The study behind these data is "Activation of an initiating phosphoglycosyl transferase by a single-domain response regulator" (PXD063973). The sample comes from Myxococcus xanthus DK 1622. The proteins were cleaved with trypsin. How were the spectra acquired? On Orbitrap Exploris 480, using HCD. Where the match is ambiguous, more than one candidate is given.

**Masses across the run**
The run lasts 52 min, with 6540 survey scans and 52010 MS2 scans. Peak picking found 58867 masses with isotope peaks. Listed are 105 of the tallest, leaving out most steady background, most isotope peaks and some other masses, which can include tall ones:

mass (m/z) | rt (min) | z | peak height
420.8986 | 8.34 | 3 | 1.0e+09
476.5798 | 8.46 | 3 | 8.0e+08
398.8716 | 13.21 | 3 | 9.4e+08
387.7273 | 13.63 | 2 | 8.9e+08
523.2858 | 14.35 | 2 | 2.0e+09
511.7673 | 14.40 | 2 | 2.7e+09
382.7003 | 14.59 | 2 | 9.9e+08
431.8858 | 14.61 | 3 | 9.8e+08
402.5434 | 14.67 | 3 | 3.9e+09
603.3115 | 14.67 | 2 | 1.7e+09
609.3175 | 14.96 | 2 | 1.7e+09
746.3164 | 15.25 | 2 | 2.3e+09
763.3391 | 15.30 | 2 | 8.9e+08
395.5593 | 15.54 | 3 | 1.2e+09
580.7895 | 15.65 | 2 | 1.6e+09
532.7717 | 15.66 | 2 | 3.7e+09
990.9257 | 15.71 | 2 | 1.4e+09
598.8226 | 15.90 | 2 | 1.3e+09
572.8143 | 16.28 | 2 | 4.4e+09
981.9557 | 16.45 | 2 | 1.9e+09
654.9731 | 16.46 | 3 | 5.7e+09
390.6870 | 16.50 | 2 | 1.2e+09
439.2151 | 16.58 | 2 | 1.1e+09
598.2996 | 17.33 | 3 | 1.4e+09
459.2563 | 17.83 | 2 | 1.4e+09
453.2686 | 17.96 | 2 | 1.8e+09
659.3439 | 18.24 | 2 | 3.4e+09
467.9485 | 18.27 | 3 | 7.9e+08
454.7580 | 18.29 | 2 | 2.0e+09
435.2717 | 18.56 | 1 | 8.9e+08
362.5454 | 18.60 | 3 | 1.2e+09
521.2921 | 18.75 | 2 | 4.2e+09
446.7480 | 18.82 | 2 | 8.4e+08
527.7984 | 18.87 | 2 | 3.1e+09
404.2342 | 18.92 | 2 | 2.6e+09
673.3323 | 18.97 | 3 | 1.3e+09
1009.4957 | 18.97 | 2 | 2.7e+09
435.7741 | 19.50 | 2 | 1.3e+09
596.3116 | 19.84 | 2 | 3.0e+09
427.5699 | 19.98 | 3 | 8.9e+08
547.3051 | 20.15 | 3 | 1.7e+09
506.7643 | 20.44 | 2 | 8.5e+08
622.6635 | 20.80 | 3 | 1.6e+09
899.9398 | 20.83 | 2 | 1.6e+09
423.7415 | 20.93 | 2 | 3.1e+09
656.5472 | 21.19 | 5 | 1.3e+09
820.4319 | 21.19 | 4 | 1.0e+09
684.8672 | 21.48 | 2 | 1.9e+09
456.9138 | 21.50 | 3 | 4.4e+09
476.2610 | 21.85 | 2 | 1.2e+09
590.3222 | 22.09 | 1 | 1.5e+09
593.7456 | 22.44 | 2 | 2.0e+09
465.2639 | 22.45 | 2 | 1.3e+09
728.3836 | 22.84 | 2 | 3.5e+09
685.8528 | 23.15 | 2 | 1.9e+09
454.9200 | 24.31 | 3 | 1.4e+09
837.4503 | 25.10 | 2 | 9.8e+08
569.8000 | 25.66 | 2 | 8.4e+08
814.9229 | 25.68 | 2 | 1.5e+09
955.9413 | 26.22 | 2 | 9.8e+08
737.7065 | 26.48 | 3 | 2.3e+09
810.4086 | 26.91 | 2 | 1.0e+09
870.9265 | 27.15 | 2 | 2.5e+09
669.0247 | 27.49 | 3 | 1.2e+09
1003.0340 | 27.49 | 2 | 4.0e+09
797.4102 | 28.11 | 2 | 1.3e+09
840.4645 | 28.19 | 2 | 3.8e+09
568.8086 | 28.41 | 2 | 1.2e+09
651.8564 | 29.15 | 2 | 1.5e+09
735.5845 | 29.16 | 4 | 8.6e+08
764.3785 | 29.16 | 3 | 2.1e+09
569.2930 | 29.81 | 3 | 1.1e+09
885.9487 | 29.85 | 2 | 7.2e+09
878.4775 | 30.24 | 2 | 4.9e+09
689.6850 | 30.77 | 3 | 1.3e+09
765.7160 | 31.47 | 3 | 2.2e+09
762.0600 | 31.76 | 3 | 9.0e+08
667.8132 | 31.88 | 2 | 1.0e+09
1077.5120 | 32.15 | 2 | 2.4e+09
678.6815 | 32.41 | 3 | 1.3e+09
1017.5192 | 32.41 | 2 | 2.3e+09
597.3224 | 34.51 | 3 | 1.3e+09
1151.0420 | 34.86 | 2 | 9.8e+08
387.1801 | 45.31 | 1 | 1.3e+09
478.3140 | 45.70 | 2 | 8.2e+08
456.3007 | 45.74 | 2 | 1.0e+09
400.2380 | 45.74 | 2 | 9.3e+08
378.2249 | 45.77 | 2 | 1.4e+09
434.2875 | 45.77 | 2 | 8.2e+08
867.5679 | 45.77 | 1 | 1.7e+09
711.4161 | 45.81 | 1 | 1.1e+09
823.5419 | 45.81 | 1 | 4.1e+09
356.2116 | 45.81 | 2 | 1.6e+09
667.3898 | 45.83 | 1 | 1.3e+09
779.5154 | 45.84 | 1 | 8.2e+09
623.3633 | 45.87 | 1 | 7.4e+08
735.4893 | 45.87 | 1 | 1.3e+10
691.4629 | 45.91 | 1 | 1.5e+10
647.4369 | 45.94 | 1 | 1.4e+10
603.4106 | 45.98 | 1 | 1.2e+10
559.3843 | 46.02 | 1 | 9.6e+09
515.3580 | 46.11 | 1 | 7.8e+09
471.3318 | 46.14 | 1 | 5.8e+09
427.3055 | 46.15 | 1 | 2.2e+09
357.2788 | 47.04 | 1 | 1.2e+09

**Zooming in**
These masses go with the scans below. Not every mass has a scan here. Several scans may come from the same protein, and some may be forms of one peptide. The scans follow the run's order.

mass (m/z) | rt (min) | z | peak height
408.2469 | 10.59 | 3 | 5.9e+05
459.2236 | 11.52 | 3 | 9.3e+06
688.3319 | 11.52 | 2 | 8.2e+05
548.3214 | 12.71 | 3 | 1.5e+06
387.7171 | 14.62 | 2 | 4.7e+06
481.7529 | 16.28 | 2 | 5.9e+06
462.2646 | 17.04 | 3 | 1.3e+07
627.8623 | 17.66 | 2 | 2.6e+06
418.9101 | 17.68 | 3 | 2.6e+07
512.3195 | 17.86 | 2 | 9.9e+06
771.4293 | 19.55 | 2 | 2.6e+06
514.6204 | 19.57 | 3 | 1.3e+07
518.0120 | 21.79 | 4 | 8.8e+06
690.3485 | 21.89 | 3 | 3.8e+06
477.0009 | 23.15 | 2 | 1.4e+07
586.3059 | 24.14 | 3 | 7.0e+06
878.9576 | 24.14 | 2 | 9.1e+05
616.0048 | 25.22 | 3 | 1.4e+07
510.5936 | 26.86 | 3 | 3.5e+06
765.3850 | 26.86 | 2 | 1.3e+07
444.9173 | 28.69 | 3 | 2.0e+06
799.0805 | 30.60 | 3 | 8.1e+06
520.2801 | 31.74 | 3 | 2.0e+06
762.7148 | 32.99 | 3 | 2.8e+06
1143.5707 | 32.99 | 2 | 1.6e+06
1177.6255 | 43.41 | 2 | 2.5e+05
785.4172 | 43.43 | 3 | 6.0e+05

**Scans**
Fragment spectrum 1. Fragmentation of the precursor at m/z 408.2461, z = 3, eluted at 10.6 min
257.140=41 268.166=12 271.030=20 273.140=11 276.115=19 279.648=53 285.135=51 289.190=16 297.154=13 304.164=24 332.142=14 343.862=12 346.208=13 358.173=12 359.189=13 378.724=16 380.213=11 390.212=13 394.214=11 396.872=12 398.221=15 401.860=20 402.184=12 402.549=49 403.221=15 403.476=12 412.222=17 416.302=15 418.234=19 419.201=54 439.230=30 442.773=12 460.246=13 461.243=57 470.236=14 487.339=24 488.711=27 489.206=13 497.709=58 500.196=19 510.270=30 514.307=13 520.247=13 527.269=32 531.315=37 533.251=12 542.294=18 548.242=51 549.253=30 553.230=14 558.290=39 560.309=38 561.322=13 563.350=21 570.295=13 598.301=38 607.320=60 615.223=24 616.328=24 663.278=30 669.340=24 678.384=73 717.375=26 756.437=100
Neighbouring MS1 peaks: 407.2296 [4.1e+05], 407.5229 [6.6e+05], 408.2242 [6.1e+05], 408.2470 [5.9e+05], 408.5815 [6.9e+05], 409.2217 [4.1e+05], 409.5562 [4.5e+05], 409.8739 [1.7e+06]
Peptide: PVAAKPVVSQAR
Chance of being right: 98%
Also possible: none found
Source protein: Vegetative protein (MXAN_7355, Q1CVW0)
Peak labels: b3 = 268.17 | y7++ = 378.72 | y8++ = 442.77 | y4 = 461.24 | y5-H2O = 542.29 | y5 = 560.31 | y11++ = 563.35 | y7 = 756.44

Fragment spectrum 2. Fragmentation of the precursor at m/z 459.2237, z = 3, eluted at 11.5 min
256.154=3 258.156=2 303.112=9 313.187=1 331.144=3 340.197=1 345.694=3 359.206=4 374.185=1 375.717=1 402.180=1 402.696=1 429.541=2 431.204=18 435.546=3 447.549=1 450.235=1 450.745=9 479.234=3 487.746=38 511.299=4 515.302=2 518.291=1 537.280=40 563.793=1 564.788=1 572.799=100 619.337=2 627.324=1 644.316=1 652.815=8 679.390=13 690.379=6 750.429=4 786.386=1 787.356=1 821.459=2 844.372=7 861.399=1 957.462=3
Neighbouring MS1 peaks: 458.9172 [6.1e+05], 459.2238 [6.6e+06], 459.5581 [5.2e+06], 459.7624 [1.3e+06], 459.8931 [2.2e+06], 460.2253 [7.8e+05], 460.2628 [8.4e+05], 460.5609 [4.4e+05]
Peptide: AC[+57.0215]AVIGC[+57.0215]ERPSR
Chance of being right: 99%
Also possible: none found
Source protein: Vegetative protein (MXAN_7355, Q1CVW0)
Peak labels: y4++ = 258.16 | b3 = 303.11 | C[+57.0215]AV internal = 331.14 | y3 = 359.21 | a4 = 374.19 | b4 = 402.18 | y6++ = 402.70 | y7++ = 431.20 | y11+++ = 435.55 | y8-NH3++ = 479.23 | y8++ = 487.75 | y4 = 515.30 | y9++ = 537.28 | y10-H2O++ = 563.79 | y10++ = 572.80 | y5-NH3 = 627.32 | y11++ = 652.82 | y6-NH3 = 787.36 | y7-NH3 = 844.37 | y7 = 861.40 | y8-NH3 = 957.46

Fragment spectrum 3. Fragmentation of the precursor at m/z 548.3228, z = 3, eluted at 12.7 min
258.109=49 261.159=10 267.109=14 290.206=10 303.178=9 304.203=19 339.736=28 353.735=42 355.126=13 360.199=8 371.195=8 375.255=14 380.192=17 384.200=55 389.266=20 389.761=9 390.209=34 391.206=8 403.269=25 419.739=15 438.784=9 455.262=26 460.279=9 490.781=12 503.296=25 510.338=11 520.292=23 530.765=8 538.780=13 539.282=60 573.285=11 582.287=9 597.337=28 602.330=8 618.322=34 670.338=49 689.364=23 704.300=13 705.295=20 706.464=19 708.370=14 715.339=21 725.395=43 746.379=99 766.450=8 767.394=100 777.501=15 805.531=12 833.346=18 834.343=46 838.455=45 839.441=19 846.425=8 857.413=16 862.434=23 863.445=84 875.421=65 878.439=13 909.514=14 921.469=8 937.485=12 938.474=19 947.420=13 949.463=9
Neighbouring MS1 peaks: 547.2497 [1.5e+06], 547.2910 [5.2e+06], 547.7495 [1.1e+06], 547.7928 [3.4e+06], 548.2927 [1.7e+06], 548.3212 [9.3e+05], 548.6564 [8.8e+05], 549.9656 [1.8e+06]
Peptide: K[+14.0157]KAPAPVVAPPPAEEK
Chance of being right: 20%
Also possible: KK[+14.0157]APAPVVAPPPAEEK (20%)
The fragments leave the site open.
Source protein: Vegetative protein (MXAN_7355, Q1CVW0), if the peptide is right
Peak labels for the first candidate: b6++ = 304.20 | b7++ = 353.74 | y7++ = 384.20 | b8++ = 403.27 | b9++ = 438.78 | b5 = 510.34 | y5 = 573.29 | y6 = 670.34 | b7 = 706.46 | y7 = 767.39 | b8 = 805.53 | y9 = 937.49

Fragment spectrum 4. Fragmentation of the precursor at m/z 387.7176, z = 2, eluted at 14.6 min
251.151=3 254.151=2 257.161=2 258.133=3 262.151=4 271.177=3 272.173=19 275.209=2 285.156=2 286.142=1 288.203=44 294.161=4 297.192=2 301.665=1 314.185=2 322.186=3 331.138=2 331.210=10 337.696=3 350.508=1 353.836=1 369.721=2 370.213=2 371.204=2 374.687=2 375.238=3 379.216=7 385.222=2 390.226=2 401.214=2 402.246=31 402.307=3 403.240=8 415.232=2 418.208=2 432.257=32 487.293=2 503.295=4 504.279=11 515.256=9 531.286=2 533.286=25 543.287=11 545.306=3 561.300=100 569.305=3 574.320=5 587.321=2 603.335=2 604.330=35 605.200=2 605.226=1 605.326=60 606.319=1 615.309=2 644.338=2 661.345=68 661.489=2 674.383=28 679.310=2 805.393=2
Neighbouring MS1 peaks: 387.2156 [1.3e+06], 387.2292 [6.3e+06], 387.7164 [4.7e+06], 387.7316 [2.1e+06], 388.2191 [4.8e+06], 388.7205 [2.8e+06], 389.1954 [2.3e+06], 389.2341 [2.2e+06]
Peptide: LGAMAGVR
Chance of being right: 95%
Also possible: none found
Source protein: Vegetative protein (MXAN_7355, Q1CVW0)
Peak labels: y2-NH3 = 257.16 | y3-NH3 = 314.19 | y3 = 331.21 | y4-NH3 = 385.22 | y4 = 402.25 | y5 = 533.29 | y7 = 661.35

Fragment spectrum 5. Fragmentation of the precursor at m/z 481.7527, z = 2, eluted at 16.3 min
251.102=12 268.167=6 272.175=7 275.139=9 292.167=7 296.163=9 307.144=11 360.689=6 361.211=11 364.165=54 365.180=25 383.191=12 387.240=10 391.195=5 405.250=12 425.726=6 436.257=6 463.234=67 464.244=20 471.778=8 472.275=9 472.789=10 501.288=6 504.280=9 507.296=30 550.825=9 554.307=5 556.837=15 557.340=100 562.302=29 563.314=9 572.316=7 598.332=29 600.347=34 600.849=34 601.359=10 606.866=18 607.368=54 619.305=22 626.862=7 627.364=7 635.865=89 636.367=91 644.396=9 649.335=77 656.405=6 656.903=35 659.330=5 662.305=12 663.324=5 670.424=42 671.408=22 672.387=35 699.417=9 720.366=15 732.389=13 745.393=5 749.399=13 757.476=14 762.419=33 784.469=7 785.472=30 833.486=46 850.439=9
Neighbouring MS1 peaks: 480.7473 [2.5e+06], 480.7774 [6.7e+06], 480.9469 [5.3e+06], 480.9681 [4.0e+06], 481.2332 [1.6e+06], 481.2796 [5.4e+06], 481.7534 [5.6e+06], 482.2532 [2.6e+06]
Peptide: EALSVVGC[+57.0215]K
Chance of being right: 99%
Also possible: none found
Source protein: TIGR02265 family protein (MXAN_5830, Q1D056)
Peak labels: b3-H2O = 296.16 | y2 = 307.14 | y3 = 364.17 | b4-H2O = 383.19 | y4 = 463.23 | y5 = 562.30 | y6 = 649.34 | y7-NH3 = 745.39 | y7 = 762.42

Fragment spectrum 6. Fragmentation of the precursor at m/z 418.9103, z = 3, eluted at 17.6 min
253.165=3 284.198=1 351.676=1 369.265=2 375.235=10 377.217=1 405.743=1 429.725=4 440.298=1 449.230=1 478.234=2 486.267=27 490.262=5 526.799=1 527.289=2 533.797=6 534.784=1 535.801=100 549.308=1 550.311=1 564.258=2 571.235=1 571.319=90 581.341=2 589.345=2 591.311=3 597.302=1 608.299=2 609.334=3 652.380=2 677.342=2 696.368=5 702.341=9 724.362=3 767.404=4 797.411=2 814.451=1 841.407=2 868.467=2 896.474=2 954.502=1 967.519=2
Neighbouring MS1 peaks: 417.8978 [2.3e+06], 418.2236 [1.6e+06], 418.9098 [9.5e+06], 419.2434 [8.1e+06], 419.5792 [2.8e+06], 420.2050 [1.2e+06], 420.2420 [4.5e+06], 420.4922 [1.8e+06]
Peptide: LAVIRPDDTVR
Chance of being right: 99%
Also possible: none found
Source protein: TIGR02265 family protein (MXAN_5830, Q1D056)
Peak labels: b3 = 284.20 | y6++ = 351.68 | y3 = 375.24 | y7++ = 429.73 | AVIR internal = 440.30 | y8++ = 486.27 | y4 = 490.26 | y9-H2O++ = 526.80 | y9-NH3++ = 527.29 | y9++ = 535.80 | y10++ = 571.32 | y6 = 702.34 | y8-NH3 = 954.50

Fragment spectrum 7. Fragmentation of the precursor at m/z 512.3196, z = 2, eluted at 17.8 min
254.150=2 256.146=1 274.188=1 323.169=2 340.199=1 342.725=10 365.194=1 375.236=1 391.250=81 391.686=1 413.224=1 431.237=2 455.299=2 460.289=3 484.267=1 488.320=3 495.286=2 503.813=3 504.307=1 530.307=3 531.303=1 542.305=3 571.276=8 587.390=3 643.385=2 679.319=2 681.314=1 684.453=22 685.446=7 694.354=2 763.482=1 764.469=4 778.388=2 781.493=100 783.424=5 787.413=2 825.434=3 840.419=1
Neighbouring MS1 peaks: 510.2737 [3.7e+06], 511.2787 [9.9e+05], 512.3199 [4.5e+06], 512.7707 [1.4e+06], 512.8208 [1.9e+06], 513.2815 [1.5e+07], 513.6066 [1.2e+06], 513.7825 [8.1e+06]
Peptide: NKPPVLSLR
Chance of being right: 99%
Also possible: none found
Source protein: DNA-directed RNA polymerase subunit omega (rpoZ, Q1D2S6)
Peak labels: b3-NH3 = 323.17 | b3 = 340.20 | y6++ = 342.73 | y3 = 375.24 | y7++ = 391.25 | y8++ = 455.30 | y4 = 488.32 | y5 = 587.39 | y7-H2O = 763.48 | y7-NH3 = 764.47 | y7 = 781.49

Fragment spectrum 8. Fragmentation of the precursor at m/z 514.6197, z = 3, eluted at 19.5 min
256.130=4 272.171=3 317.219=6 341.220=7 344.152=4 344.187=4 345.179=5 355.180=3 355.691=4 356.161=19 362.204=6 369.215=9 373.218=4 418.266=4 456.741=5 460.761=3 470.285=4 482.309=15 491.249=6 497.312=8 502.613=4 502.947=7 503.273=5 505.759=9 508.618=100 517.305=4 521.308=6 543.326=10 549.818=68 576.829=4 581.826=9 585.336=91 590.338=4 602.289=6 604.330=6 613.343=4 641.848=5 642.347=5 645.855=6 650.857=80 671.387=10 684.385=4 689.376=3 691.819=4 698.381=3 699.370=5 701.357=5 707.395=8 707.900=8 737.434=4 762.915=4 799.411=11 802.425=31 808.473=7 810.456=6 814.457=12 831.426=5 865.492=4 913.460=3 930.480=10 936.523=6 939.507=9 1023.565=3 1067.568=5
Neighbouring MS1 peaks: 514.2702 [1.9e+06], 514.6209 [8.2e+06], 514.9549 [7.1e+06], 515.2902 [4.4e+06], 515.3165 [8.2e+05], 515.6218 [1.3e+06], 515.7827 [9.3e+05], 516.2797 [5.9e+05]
Peptide: QLMAGARPILEQSK
Chance of being right: 99%
Also possible: none found
Source protein: DNA-directed RNA polymerase subunit omega (rpoZ, Q1D2S6)
Peak labels: y3-H2O = 344.19 | y3-NH3 = 345.18 | b3-H2O = 355.18 | b7-H2O++ = 355.69 | b3-NH3 = 356.16 | y3 = 362.20 | b9-H2O++ = 460.76 | y4 = 491.25 | parent-H2O+++ = 508.62 | b10-H2O++ = 517.31 | y9++ = 521.31 | y10++ = 549.82 | y11-NH3++ = 576.83 | b11-H2O++ = 581.83 | y11++ = 585.34 | y5 = 604.33 | y12-H2O++ = 641.85 | y12-NH3++ = 642.35 | b12-H2O++ = 645.86 | y12++ = 650.86 | b13-H2O++ = 689.38 | b13++ = 698.38 | y13++ = 707.40 | y13++ iso1 = 707.90 | y7 = 814.46

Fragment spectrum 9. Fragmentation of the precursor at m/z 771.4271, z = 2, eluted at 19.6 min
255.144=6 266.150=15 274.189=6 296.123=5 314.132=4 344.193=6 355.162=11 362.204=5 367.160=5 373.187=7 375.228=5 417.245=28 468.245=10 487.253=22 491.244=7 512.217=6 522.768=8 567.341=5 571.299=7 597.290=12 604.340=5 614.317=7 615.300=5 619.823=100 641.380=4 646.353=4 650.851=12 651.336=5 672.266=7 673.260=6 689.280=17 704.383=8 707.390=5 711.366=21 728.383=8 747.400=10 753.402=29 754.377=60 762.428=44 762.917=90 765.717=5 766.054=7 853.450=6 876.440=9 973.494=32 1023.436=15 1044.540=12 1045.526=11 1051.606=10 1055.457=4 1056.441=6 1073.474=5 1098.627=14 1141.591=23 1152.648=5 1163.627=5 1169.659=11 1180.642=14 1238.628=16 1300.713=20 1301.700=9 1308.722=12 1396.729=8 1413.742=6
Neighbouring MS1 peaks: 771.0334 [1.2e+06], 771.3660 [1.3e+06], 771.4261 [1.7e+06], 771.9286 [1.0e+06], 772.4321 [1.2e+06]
The same neutral mass as scan 8, in a different charge state and at about the same time. The peaks in common include scan 8's y3, y4, y5, y12++ and y13++.
Peptide: QLMAGARPILEQSK
Chance of being right: 99%
Also possible: none found
Source protein: DNA-directed RNA polymerase subunit omega (rpoZ, Q1D2S6)
Peak labels: y3-H2O = 344.19 | y3 = 362.20 | b3 = 373.19 | y4 = 491.24 | y5 = 604.34 | b12-NH3++ = 646.35 | y12++ = 650.85 | y13++ = 707.39 | b7-NH3 = 711.37 | b7 = 728.38 | parent-H2O++ = 762.43 | parent-NH3++ = 762.92 | b10 = 1051.61 | y10 = 1098.63 | y11-NH3 = 1152.65 | b11-NH3 = 1163.63 | y11 = 1169.66 | b11 = 1180.64 | y12 = 1300.71 | b12 = 1308.72

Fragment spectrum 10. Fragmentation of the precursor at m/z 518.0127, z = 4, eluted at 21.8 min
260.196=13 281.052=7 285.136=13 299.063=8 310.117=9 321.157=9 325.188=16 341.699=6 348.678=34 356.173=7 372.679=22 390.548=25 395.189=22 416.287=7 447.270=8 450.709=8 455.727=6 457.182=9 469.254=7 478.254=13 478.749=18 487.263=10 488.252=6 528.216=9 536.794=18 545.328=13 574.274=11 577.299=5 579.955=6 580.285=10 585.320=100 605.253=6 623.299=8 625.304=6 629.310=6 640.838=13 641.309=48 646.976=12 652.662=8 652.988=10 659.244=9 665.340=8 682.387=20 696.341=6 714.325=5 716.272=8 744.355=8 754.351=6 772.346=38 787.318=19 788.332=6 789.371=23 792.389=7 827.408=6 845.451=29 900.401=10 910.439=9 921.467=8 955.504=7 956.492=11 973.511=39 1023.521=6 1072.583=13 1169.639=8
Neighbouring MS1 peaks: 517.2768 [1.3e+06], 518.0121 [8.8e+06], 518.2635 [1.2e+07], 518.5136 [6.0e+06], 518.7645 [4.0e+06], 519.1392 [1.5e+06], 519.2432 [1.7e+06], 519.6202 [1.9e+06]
Peptide: LAFHGDMQPVQYHEGVLK
Chance of being right: 99%
Also possible: none found
Source protein: TIGR02265 family protein (MXAN_5830, Q1D056)
Peak labels: y2 = 260.20 | FH internal = 285.14 | HGD internal = 310.12 | b6++ = 321.16 | QPV internal = 325.19 | y6++ = 341.70 | AFH internal = 356.17 | y10+++ = 390.55 | y4 = 416.29 | b8++ = 450.71 | FHGD internal = 457.18 | b4 = 469.25 | y8-H2O++ = 478.25 | y8-NH3++ = 478.75 | y8++ = 487.26 | PVQY internal = 488.25 | y9++ = 536.79 | y5 = 545.33 | y15+++ = 579.96 | y15+++ iso1 = 580.29 | y10++ = 585.32 | b6-H2O = 623.30 | y11-NH3++ = 640.84 | b6 = 641.31 | y17+++ = 652.66 | y6 = 682.39 | a7 = 744.36 | b13-NH3++ = 754.35 | b7 = 772.35 | y14-NH3++ = 792.39 | y7 = 845.45 | b8 = 900.40 | y8-H2O = 955.50 | y8-NH3 = 956.49 | y8 = 973.51 | y9 = 1072.58 | y10 = 1169.64

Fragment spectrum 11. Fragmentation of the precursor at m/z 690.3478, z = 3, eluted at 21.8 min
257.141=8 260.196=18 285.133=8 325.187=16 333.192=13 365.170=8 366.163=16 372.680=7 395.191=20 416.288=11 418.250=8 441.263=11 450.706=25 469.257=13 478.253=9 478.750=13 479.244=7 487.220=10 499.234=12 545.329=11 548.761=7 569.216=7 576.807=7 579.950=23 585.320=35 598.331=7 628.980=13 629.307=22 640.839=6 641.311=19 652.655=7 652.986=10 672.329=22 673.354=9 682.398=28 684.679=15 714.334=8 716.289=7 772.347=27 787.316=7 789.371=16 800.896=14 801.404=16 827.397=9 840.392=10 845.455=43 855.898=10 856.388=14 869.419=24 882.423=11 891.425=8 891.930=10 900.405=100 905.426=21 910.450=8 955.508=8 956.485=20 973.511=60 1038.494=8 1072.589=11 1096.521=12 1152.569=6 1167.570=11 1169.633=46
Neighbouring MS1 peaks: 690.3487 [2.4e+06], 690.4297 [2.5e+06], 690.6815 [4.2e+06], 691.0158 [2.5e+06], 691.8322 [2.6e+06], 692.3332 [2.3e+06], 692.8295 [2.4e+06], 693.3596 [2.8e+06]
The same neutral mass as scan 10, at another charge and at about the same time. The peaks in common include that scan's y6, y7, y8, y9, y10, y10++, y15+++ and y17+++.
Peptide: LAFHGDMQPVQYHEGVLK
Chance of being right: 99%
Also possible: none found
Source protein: TIGR02265 family protein (MXAN_5830, Q1D056)
Peak labels: FH-CO internal = 257.14 | y2 = 260.20 | FH internal = 285.13 | QPV internal = 325.19 | y4 = 416.29 | a4 = 441.26 | b8++ = 450.71 | b4 = 469.26 | y8-H2O++ = 478.25 | y8-NH3++ = 478.75 | b9++ = 499.23 | y5 = 545.33 | b10++ = 548.76 | y10-NH3++ = 576.81 | y15+++ = 579.95 | y10++ = 585.32 | y11-NH3++ = 640.84 | b6 = 641.31 | y17+++ = 652.66 | y17+++ iso1 = 652.99 | y6 = 682.40 | parent-NH3+++ = 684.68 | b7 = 772.35 | y14++ = 800.90 | y14++ iso1 = 801.40 | y7 = 845.46 | b15++ = 855.90 | y15++ = 869.42 | b8 = 900.41 | b16++ = 905.43 | y8-H2O = 955.51 | y8-NH3 = 956.49 | y8 = 973.51 | y9 = 1072.59 | b10 = 1096.52 | y10 = 1169.63

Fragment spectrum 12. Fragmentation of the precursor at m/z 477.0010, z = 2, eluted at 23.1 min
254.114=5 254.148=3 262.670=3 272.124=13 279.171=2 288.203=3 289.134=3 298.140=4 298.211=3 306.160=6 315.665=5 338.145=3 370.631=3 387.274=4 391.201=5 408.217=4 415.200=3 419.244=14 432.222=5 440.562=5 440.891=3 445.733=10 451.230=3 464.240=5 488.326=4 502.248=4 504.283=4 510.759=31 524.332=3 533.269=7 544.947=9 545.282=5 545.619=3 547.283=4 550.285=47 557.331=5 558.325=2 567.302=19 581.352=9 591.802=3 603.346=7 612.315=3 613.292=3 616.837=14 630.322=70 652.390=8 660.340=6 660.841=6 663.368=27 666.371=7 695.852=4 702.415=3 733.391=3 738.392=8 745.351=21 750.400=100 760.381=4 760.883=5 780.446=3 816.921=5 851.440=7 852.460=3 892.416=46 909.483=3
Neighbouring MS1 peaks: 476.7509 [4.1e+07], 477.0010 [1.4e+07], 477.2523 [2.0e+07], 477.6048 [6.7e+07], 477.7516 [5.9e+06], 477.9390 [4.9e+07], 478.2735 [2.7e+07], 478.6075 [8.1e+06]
Peptide: no reliable match
Seems to contain ions of: VVVLKFDPTQER, charge 3, m/z 477.61; its peaks: b3 = 298.21 | y3 = 432.22 | y4 = 533.27 | y5 = 630.32 | y6 = 745.35 | y7 = 892.42

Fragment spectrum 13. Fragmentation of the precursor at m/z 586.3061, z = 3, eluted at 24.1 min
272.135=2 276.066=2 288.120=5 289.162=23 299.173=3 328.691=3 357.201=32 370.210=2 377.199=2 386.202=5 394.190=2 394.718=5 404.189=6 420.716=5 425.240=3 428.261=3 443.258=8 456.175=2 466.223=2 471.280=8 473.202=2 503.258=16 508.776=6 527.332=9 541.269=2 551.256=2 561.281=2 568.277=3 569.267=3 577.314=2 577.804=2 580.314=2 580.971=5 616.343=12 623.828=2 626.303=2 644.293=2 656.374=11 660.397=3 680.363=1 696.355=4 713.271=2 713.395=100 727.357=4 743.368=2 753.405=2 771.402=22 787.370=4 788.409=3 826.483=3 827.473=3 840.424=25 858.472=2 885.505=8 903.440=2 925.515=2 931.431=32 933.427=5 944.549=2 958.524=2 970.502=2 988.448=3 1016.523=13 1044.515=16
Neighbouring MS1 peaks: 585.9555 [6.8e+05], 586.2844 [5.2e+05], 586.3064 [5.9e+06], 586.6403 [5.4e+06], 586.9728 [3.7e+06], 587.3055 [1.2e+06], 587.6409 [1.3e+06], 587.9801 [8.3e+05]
Peptide: ARVTVEDC[+57.0215]LPLVDNR
Chance of being right: 99%
Also possible: none found
Source protein: DNA-directed RNA polymerase subunit omega (rpoZ, Q1D2S6)
Peak labels: y2-NH3 = 272.14 | DC[+57.0215] internal = 276.07 | y2 = 289.16 | b6++ = 328.69 | y6++ = 357.20 | b7-H2O++ = 377.20 | b7++ = 386.20 | y3 = 404.19 | PLVD internal = 425.24 | b4 = 428.26 | b8++ = 466.22 | y4 = 503.26 | b5 = 527.33 | y5 = 616.34 | b6 = 656.37 | y6 = 713.40 | b7 = 771.40 | y7 = 826.48 | a8 = 903.44 | b8 = 931.43 | a9 = 1016.52 | b9 = 1044.52

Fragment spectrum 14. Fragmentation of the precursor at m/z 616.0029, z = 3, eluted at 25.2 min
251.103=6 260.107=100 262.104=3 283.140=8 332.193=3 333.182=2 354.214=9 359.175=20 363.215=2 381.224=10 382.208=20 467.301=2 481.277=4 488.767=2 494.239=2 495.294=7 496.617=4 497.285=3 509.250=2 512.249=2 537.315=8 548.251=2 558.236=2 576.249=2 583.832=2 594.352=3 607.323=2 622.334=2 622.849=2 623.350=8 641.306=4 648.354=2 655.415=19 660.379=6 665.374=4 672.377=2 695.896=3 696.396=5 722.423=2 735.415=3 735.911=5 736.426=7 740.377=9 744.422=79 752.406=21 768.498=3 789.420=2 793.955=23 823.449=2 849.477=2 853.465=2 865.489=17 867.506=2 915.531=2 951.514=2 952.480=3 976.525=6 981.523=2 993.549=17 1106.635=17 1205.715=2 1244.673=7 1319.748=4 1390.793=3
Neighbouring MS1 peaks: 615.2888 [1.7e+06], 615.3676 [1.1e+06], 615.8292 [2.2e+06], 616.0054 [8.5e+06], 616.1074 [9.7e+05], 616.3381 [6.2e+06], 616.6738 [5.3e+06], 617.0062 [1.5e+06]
Peptide: MQVPAGGVIQLSQGVHPK
Chance of being right: 99%
Also possible: none found
Source protein: 4-oxalocrotonate decarboxylase (MXAN_0925, Q1DDT7)
Peak labels: b2 = 260.11 | PAGG internal = 283.14 | b3 = 359.18 | y3-H2O = 363.22 | y3 = 381.22 | PAGGV internal = 382.21 | y9-NH3++ = 488.77 | PAGGVI internal = 495.29 | y15+++ = 496.62 | b5-H2O = 509.25 | y5 = 537.32 | y11-H2O++ = 594.35 | y12-NH3++ = 623.35 | b7 = 641.31 | y6-NH3 = 648.35 | y13++ = 660.38 | y6 = 665.37 | y14++ = 695.90 | y14++ iso1 = 696.40 | y15-H2O++ = 735.42 | y15-NH3++ = 735.91 | b8 = 740.38 | y15++ = 744.42 | y7 = 752.41 | y16++ = 793.96 | y17-NH3++ = 849.48 | b9 = 853.47 | y8 = 865.49 | y9-NH3 = 976.53 | b10 = 981.52 | y9 = 993.55 | y10 = 1106.64 | y13 = 1319.75 | y14 = 1390.79

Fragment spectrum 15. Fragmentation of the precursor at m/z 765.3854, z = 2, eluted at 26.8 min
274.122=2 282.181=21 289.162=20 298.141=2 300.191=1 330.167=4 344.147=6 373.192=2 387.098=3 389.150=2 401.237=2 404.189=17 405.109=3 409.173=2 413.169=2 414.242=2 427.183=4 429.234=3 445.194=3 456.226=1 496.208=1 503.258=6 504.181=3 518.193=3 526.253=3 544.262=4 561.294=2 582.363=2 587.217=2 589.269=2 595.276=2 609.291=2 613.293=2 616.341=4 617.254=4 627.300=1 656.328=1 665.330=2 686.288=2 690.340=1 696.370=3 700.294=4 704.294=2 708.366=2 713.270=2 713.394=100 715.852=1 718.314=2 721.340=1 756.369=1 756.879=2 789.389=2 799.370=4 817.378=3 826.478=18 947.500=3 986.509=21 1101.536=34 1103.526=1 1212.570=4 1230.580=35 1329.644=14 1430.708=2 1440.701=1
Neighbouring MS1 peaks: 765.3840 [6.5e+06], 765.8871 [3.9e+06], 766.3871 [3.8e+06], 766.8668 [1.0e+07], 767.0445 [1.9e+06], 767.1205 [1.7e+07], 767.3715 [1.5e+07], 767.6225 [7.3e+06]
Compared with scan 13, the neutral mass is about 227.14 Da lighter. Shared peaks include that scan's y2, y3, y4, y5, y6 and y7. Shifted by that mass: scan 13's b5 to 300.19 (b3 here), b6 to 429.23 (b4 here), b7 to 544.26 (b5 here), b8 to 704.29 (b6 here), b9 to 817.38 (b7 here).
Peptide: VTVEDC[+57.0215]LPLVDNR
Chance of being right: 99%
Also possible: none found
Source protein: DNA-directed RNA polymerase subunit omega (rpoZ, Q1D2S6)
Peak labels: C[+57.0215]L internal = 274.12 | b3-H2O = 282.18 | y2 = 289.16 | b3 = 300.19 | TVE internal = 330.17 | VED internal = 344.15 | EDC[+57.0215]-H2O internal = 387.10 | DC[+57.0215]L internal = 389.15 | a4 = 401.24 | y3 = 404.19 | EDC[+57.0215] internal = 405.11 | b4 = 429.23 | TVED internal = 445.19 | y4 = 503.26 | EDC[+57.0215]L internal = 518.19 | b5-H2O = 526.25 | b5 = 544.26 | y5 = 616.34 | y11-H2O++ = 656.33 | y11++ = 665.33 | b6-H2O = 686.29 | y6-NH3 = 696.37 | b6 = 704.29 | y6 = 713.39 | y12++ = 715.85 | parent-NH3++ = 756.88 | b7-H2O = 799.37 | b7 = 817.38 | y7 = 826.48 | y8 = 986.51 | y9 = 1101.54 | y10-H2O = 1212.57 | y10 = 1230.58 | y11 = 1329.64 | y12 = 1430.71

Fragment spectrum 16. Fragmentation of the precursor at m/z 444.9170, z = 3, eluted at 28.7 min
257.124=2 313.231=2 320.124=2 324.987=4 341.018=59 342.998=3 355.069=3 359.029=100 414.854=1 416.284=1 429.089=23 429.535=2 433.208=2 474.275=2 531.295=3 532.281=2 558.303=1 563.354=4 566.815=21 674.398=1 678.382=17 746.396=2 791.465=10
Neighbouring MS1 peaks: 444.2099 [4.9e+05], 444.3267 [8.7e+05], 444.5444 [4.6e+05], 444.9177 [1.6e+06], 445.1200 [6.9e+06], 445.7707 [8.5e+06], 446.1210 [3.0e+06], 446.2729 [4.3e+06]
Peptide: SIANALGEVFRR
Chance of being right: 90%
Also possible: none found
Source protein: Vegetative protein (MXAN_7355, Q1CVW0)
Peak labels: y8++ = 474.28 | y9++ = 531.30 | y10-NH3++ = 558.30 | y10++ = 566.82 | y6-NH3 = 746.40

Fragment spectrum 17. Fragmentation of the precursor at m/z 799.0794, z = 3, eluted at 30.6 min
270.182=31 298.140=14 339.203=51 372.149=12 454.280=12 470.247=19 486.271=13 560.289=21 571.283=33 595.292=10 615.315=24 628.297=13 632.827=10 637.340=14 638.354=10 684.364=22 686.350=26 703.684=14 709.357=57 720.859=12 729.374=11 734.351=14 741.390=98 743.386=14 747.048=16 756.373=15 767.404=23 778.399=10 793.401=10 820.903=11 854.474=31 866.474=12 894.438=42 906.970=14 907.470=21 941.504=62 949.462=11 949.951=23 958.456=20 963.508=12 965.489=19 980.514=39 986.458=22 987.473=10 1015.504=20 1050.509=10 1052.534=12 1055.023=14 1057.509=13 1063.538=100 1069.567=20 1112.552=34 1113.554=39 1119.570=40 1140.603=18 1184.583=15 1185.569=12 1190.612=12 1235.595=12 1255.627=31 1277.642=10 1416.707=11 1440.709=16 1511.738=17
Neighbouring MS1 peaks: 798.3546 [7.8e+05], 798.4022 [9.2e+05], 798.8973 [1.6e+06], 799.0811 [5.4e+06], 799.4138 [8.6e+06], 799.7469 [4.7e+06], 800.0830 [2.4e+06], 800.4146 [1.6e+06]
Peptide: not identified
Seems to contain ions of: RSPLPSEVNPEAPSGLDQLFDK, charge 3, m/z 799.40; its peaks: b4 = 454.28 | b7 = 767.40 | b8 = 866.47 | b9 = 980.51 | y10 = 1119.57 | y11 = 1190.61 | b12 = 1277.64 | y13 = 1416.71

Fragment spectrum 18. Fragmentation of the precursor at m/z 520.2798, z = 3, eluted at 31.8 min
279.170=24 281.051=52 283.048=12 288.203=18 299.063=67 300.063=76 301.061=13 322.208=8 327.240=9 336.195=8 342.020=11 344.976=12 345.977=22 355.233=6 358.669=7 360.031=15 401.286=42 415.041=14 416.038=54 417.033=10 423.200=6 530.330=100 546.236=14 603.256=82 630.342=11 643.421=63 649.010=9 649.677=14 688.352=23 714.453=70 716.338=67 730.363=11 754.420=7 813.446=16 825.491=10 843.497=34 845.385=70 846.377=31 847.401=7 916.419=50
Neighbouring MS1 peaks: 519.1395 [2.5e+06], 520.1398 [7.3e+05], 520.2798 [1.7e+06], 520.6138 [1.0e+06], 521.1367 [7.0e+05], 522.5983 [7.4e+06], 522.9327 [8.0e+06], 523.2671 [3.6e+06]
Peptide: RMEEGLEALELLR
Chance of being right: 99%
Also possible: none found
Source protein: Vegetative protein (MXAN_7355, Q1CVW0)
Peak labels: y2 = 288.20 | y5++ = 322.21 | b6++ = 358.67 | y3 = 401.29 | b7++ = 423.20 | y4 = 530.33 | b4 = 546.24 | b5 = 603.26 | y5 = 643.42 | y6 = 714.45 | b6 = 716.34 | y7-H2O = 825.49 | y7 = 843.50 | b7 = 845.39 | b8 = 916.42

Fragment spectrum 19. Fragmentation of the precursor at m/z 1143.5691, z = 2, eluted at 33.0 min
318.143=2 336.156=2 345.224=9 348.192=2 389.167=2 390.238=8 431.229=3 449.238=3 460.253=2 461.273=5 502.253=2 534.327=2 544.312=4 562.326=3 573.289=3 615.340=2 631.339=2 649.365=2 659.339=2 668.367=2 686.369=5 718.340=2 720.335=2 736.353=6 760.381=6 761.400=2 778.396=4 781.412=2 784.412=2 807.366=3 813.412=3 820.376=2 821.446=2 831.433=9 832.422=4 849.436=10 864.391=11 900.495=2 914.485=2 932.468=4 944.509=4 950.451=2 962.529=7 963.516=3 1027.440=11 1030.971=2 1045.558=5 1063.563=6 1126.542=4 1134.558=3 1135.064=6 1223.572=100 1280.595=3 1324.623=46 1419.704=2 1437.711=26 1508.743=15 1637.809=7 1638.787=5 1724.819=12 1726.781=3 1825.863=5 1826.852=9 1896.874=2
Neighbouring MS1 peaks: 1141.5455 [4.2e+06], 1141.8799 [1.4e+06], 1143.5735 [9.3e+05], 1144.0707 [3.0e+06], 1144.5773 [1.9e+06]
Peptide: LLYATSEALTPVYGSMEDAVR
Chance of being right: 99%
Also possible: none found
Source protein: TIGR02265 family protein (MXAN_5830, Q1D056)
Peak labels: YAT-H2O internal = 318.14 | YAT internal = 336.16 | y3 = 345.22 | LYA internal = 348.19 | ATSE internal = 389.17 | b3 = 390.24 | LYAT internal = 449.24 | y4 = 460.25 | b4 = 461.27 | a5 = 534.33 | b5-H2O = 544.31 | b5 = 562.33 | b6-H2O = 631.34 | b6 = 649.37 | y6 = 720.34 | b7-H2O = 760.38 | b7 = 778.40 | y7 = 807.37 | a8 = 821.45 | b8-H2O = 831.43 | b8 = 849.44 | y8 = 864.39 | b9-H2O = 944.51 | b9 = 962.53 | y9 = 1027.44 | b10-H2O = 1045.56 | b10 = 1063.56 | y10 = 1126.54 | parent-H2O++ = 1134.56 | parent-NH3++ = 1135.06 | y11 = 1223.57 | y12 = 1324.62 | y13-H2O = 1419.70 | y13 = 1437.71 | y14 = 1508.74 | y15 = 1637.81 | y16 = 1724.82 | y17 = 1825.86 | b17 = 1826.85 | y18 = 1896.87

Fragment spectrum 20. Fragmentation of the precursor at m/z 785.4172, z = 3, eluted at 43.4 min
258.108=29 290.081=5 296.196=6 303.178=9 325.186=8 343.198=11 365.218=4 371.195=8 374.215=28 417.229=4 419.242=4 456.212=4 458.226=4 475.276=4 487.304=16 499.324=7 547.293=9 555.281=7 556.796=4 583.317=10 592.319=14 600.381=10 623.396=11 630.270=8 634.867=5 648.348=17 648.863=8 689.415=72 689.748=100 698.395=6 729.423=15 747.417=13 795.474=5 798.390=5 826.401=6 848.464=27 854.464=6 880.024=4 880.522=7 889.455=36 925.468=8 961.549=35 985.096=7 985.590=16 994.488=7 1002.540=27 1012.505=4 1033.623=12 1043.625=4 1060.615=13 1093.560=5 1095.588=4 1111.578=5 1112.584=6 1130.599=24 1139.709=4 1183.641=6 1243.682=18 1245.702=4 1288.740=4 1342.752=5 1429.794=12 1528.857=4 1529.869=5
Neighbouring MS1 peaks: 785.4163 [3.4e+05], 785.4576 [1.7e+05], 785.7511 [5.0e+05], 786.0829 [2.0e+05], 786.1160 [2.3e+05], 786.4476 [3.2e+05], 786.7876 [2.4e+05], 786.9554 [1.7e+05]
Peptide: ADAISGDPVVSVIQLC[+57.0215]ELLAQR
Chance of being right: 99%
Also possible: none found
Source protein: 4-oxalocrotonate decarboxylase (MXAN_0925, Q1DDT7)
Peak labels: b3 = 258.11 | PVV internal = 296.20 | y2 = 303.18 | a4 = 343.20 | y6++ = 365.22 | b4 = 371.20 | y3 = 374.22 | b5 = 458.23 | y4 = 487.30 | y9-H2O++ = 556.80 | y5 = 600.38 | b7 = 630.27 | y6 = 729.42 | b9 = 826.40 | y15-NH3++ = 854.46 | y7 = 889.46 | b10 = 925.47 | b11-H2O = 994.49 | y8 = 1002.54 | b11 = 1012.51 | b12-H2O = 1093.56 | b12 = 1111.58 | y9-H2O = 1112.58 | y9 = 1130.60 | y10 = 1243.68 | y11 = 1342.75 | y12 = 1429.79 | y13 = 1528.86 | y13 iso1 = 1529.87
Likely also present: LSGKLPAGATATDLVLTVTQMLR, charge 3, m/z 786.11; its peaks: y3 = 419.24 | b5 = 499.32 | y5 = 648.35 | y6 = 747.42 | b9 = 795.47 | y7 = 848.46 | y8 = 961.55 | y9 = 1060.62 | b13 = 1183.64

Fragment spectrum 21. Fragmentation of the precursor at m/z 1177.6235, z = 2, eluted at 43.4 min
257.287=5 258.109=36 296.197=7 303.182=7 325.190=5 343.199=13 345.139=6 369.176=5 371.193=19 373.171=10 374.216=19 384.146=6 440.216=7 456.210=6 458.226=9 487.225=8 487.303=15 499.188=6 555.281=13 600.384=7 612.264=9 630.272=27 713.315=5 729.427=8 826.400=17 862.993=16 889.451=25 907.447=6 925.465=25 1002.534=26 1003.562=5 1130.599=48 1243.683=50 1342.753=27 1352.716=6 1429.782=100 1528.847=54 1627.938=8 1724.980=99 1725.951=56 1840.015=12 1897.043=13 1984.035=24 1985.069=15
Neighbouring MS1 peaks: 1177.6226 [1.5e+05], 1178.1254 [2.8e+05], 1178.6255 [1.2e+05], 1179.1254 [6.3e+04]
Same neutral mass as scan 20, at another charge and at about the same time. Shared peaks include scan 20's y6, y7, y8, y9, y10, y11, y12 and y13.
Peptide: ADAISGDPVVSVIQLC[+57.0215]ELLAQR
Chance of being right: 99%
Also possible: none found
Source protein: 4-oxalocrotonate decarboxylase (MXAN_0925, Q1DDT7)
Peak labels: b3 = 258.11 | PVV internal = 296.20 | y2 = 303.18 | a4 = 343.20 | GDPV internal = 369.18 | b4 = 371.19 | ISGD internal = 373.17 | y3 = 374.22 | b5-H2O = 440.22 | b5 = 458.23 | y4 = 487.30 | y5 = 600.38 | b7-H2O = 612.26 | b7 = 630.27 | y6 = 729.43 | b9 = 826.40 | y15++ = 862.99 | y7 = 889.45 | b10-H2O = 907.45 | b10 = 925.47 | y8 = 1002.53 | y9 = 1130.60 | y10 = 1243.68 | y11 = 1342.75 | b14 = 1352.72 | y12 = 1429.78 | y13 = 1528.85 | y14 = 1627.94 | y15 = 1724.98 | y16 = 1840.02 | y17 = 1897.04 | y18 = 1984.04

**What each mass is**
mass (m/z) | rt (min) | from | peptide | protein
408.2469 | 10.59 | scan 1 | PVAAKPVVSQAR | Vegetative protein (Q1CVW0)
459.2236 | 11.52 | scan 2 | AC[+57.0215]AVIGC[+57.0215]ERPSR | Vegetative protein (Q1CVW0)
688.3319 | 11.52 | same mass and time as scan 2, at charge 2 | AC[+57.0215]AVIGC[+57.0215]ERPSR | Vegetative protein (Q1CVW0)
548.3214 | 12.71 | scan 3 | K[+14.0157]KAPAPVVAPPPAEEK (only a guess) | Vegetative protein (Q1CVW0), if the peptide is right
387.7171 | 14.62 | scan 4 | LGAMAGVR | Vegetative protein (Q1CVW0)
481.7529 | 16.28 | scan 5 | EALSVVGC[+57.0215]K | TIGR02265 family protein (Q1D056)
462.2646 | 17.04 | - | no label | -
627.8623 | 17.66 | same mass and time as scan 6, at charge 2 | LAVIRPDDTVR | TIGR02265 family protein (Q1D056)
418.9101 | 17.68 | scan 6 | LAVIRPDDTVR | TIGR02265 family protein (Q1D056)
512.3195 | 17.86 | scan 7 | NKPPVLSLR | rpoZ
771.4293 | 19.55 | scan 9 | QLMAGARPILEQSK | rpoZ
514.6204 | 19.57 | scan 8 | QLMAGARPILEQSK | rpoZ
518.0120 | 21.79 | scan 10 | LAFHGDMQPVQYHEGVLK | TIGR02265 family protein (Q1D056)
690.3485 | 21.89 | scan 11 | LAFHGDMQPVQYHEGVLK | TIGR02265 family protein (Q1D056)
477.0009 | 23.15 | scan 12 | no label | -
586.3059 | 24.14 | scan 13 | ARVTVEDC[+57.0215]LPLVDNR | rpoZ
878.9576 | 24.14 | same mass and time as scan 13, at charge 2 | ARVTVEDC[+57.0215]LPLVDNR | rpoZ
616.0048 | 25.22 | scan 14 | MQVPAGGVIQLSQGVHPK | 4-oxalocrotonate decarboxylase (Q1DDT7)
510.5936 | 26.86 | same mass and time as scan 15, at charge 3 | VTVEDC[+57.0215]LPLVDNR | rpoZ
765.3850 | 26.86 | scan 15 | VTVEDC[+57.0215]LPLVDNR | rpoZ
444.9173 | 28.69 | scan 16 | SIANALGEVFRR | Vegetative protein (Q1CVW0)
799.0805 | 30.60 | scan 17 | no label | -
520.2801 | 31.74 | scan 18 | RMEEGLEALELLR | Vegetative protein (Q1CVW0)
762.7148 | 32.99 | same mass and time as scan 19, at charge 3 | LLYATSEALTPVYGSMEDAVR | TIGR02265 family protein (Q1D056)
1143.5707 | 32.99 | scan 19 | LLYATSEALTPVYGSMEDAVR | TIGR02265 family protein (Q1D056)
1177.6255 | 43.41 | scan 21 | ADAISGDPVVSVIQLC[+57.0215]ELLAQR | 4-oxalocrotonate decarboxylase (Q1DDT7)
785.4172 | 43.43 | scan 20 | ADAISGDPVVSVIQLC[+57.0215]ELLAQR | 4-oxalocrotonate decarboxylase (Q1DDT7)

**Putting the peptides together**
- Scans 1, 2, 4, 16 and 18: 5 peptides of Vegetative protein (MXAN_7355, Q1CVW0). These scans cover residues 2-13, 28-40, 53-60, 89-100 and 107-118 of its 264 residues. Scan 3 may belong here too.
- Scans 5, 6, 10, 11 and 19: 4 peptides of TIGR02265 family protein (MXAN_5830, Q1D056). These scans cover residues 12-22, 68-88 and 148-174 of its 194 residues.
- Scans 7, 8, 9, 13 and 15: 4 peptides of DNA-directed RNA polymerase subunit omega (rpoZ, Q1D2S6). These scans cover residues 2-16 and 29-51 of its 78 residues.
- Scans 14, 20 and 21: 2 peptides of 4-oxalocrotonate decarboxylase (MXAN_0925, Q1DDT7). These scans cover residues 87-104 and 198-219 of its 261 residues.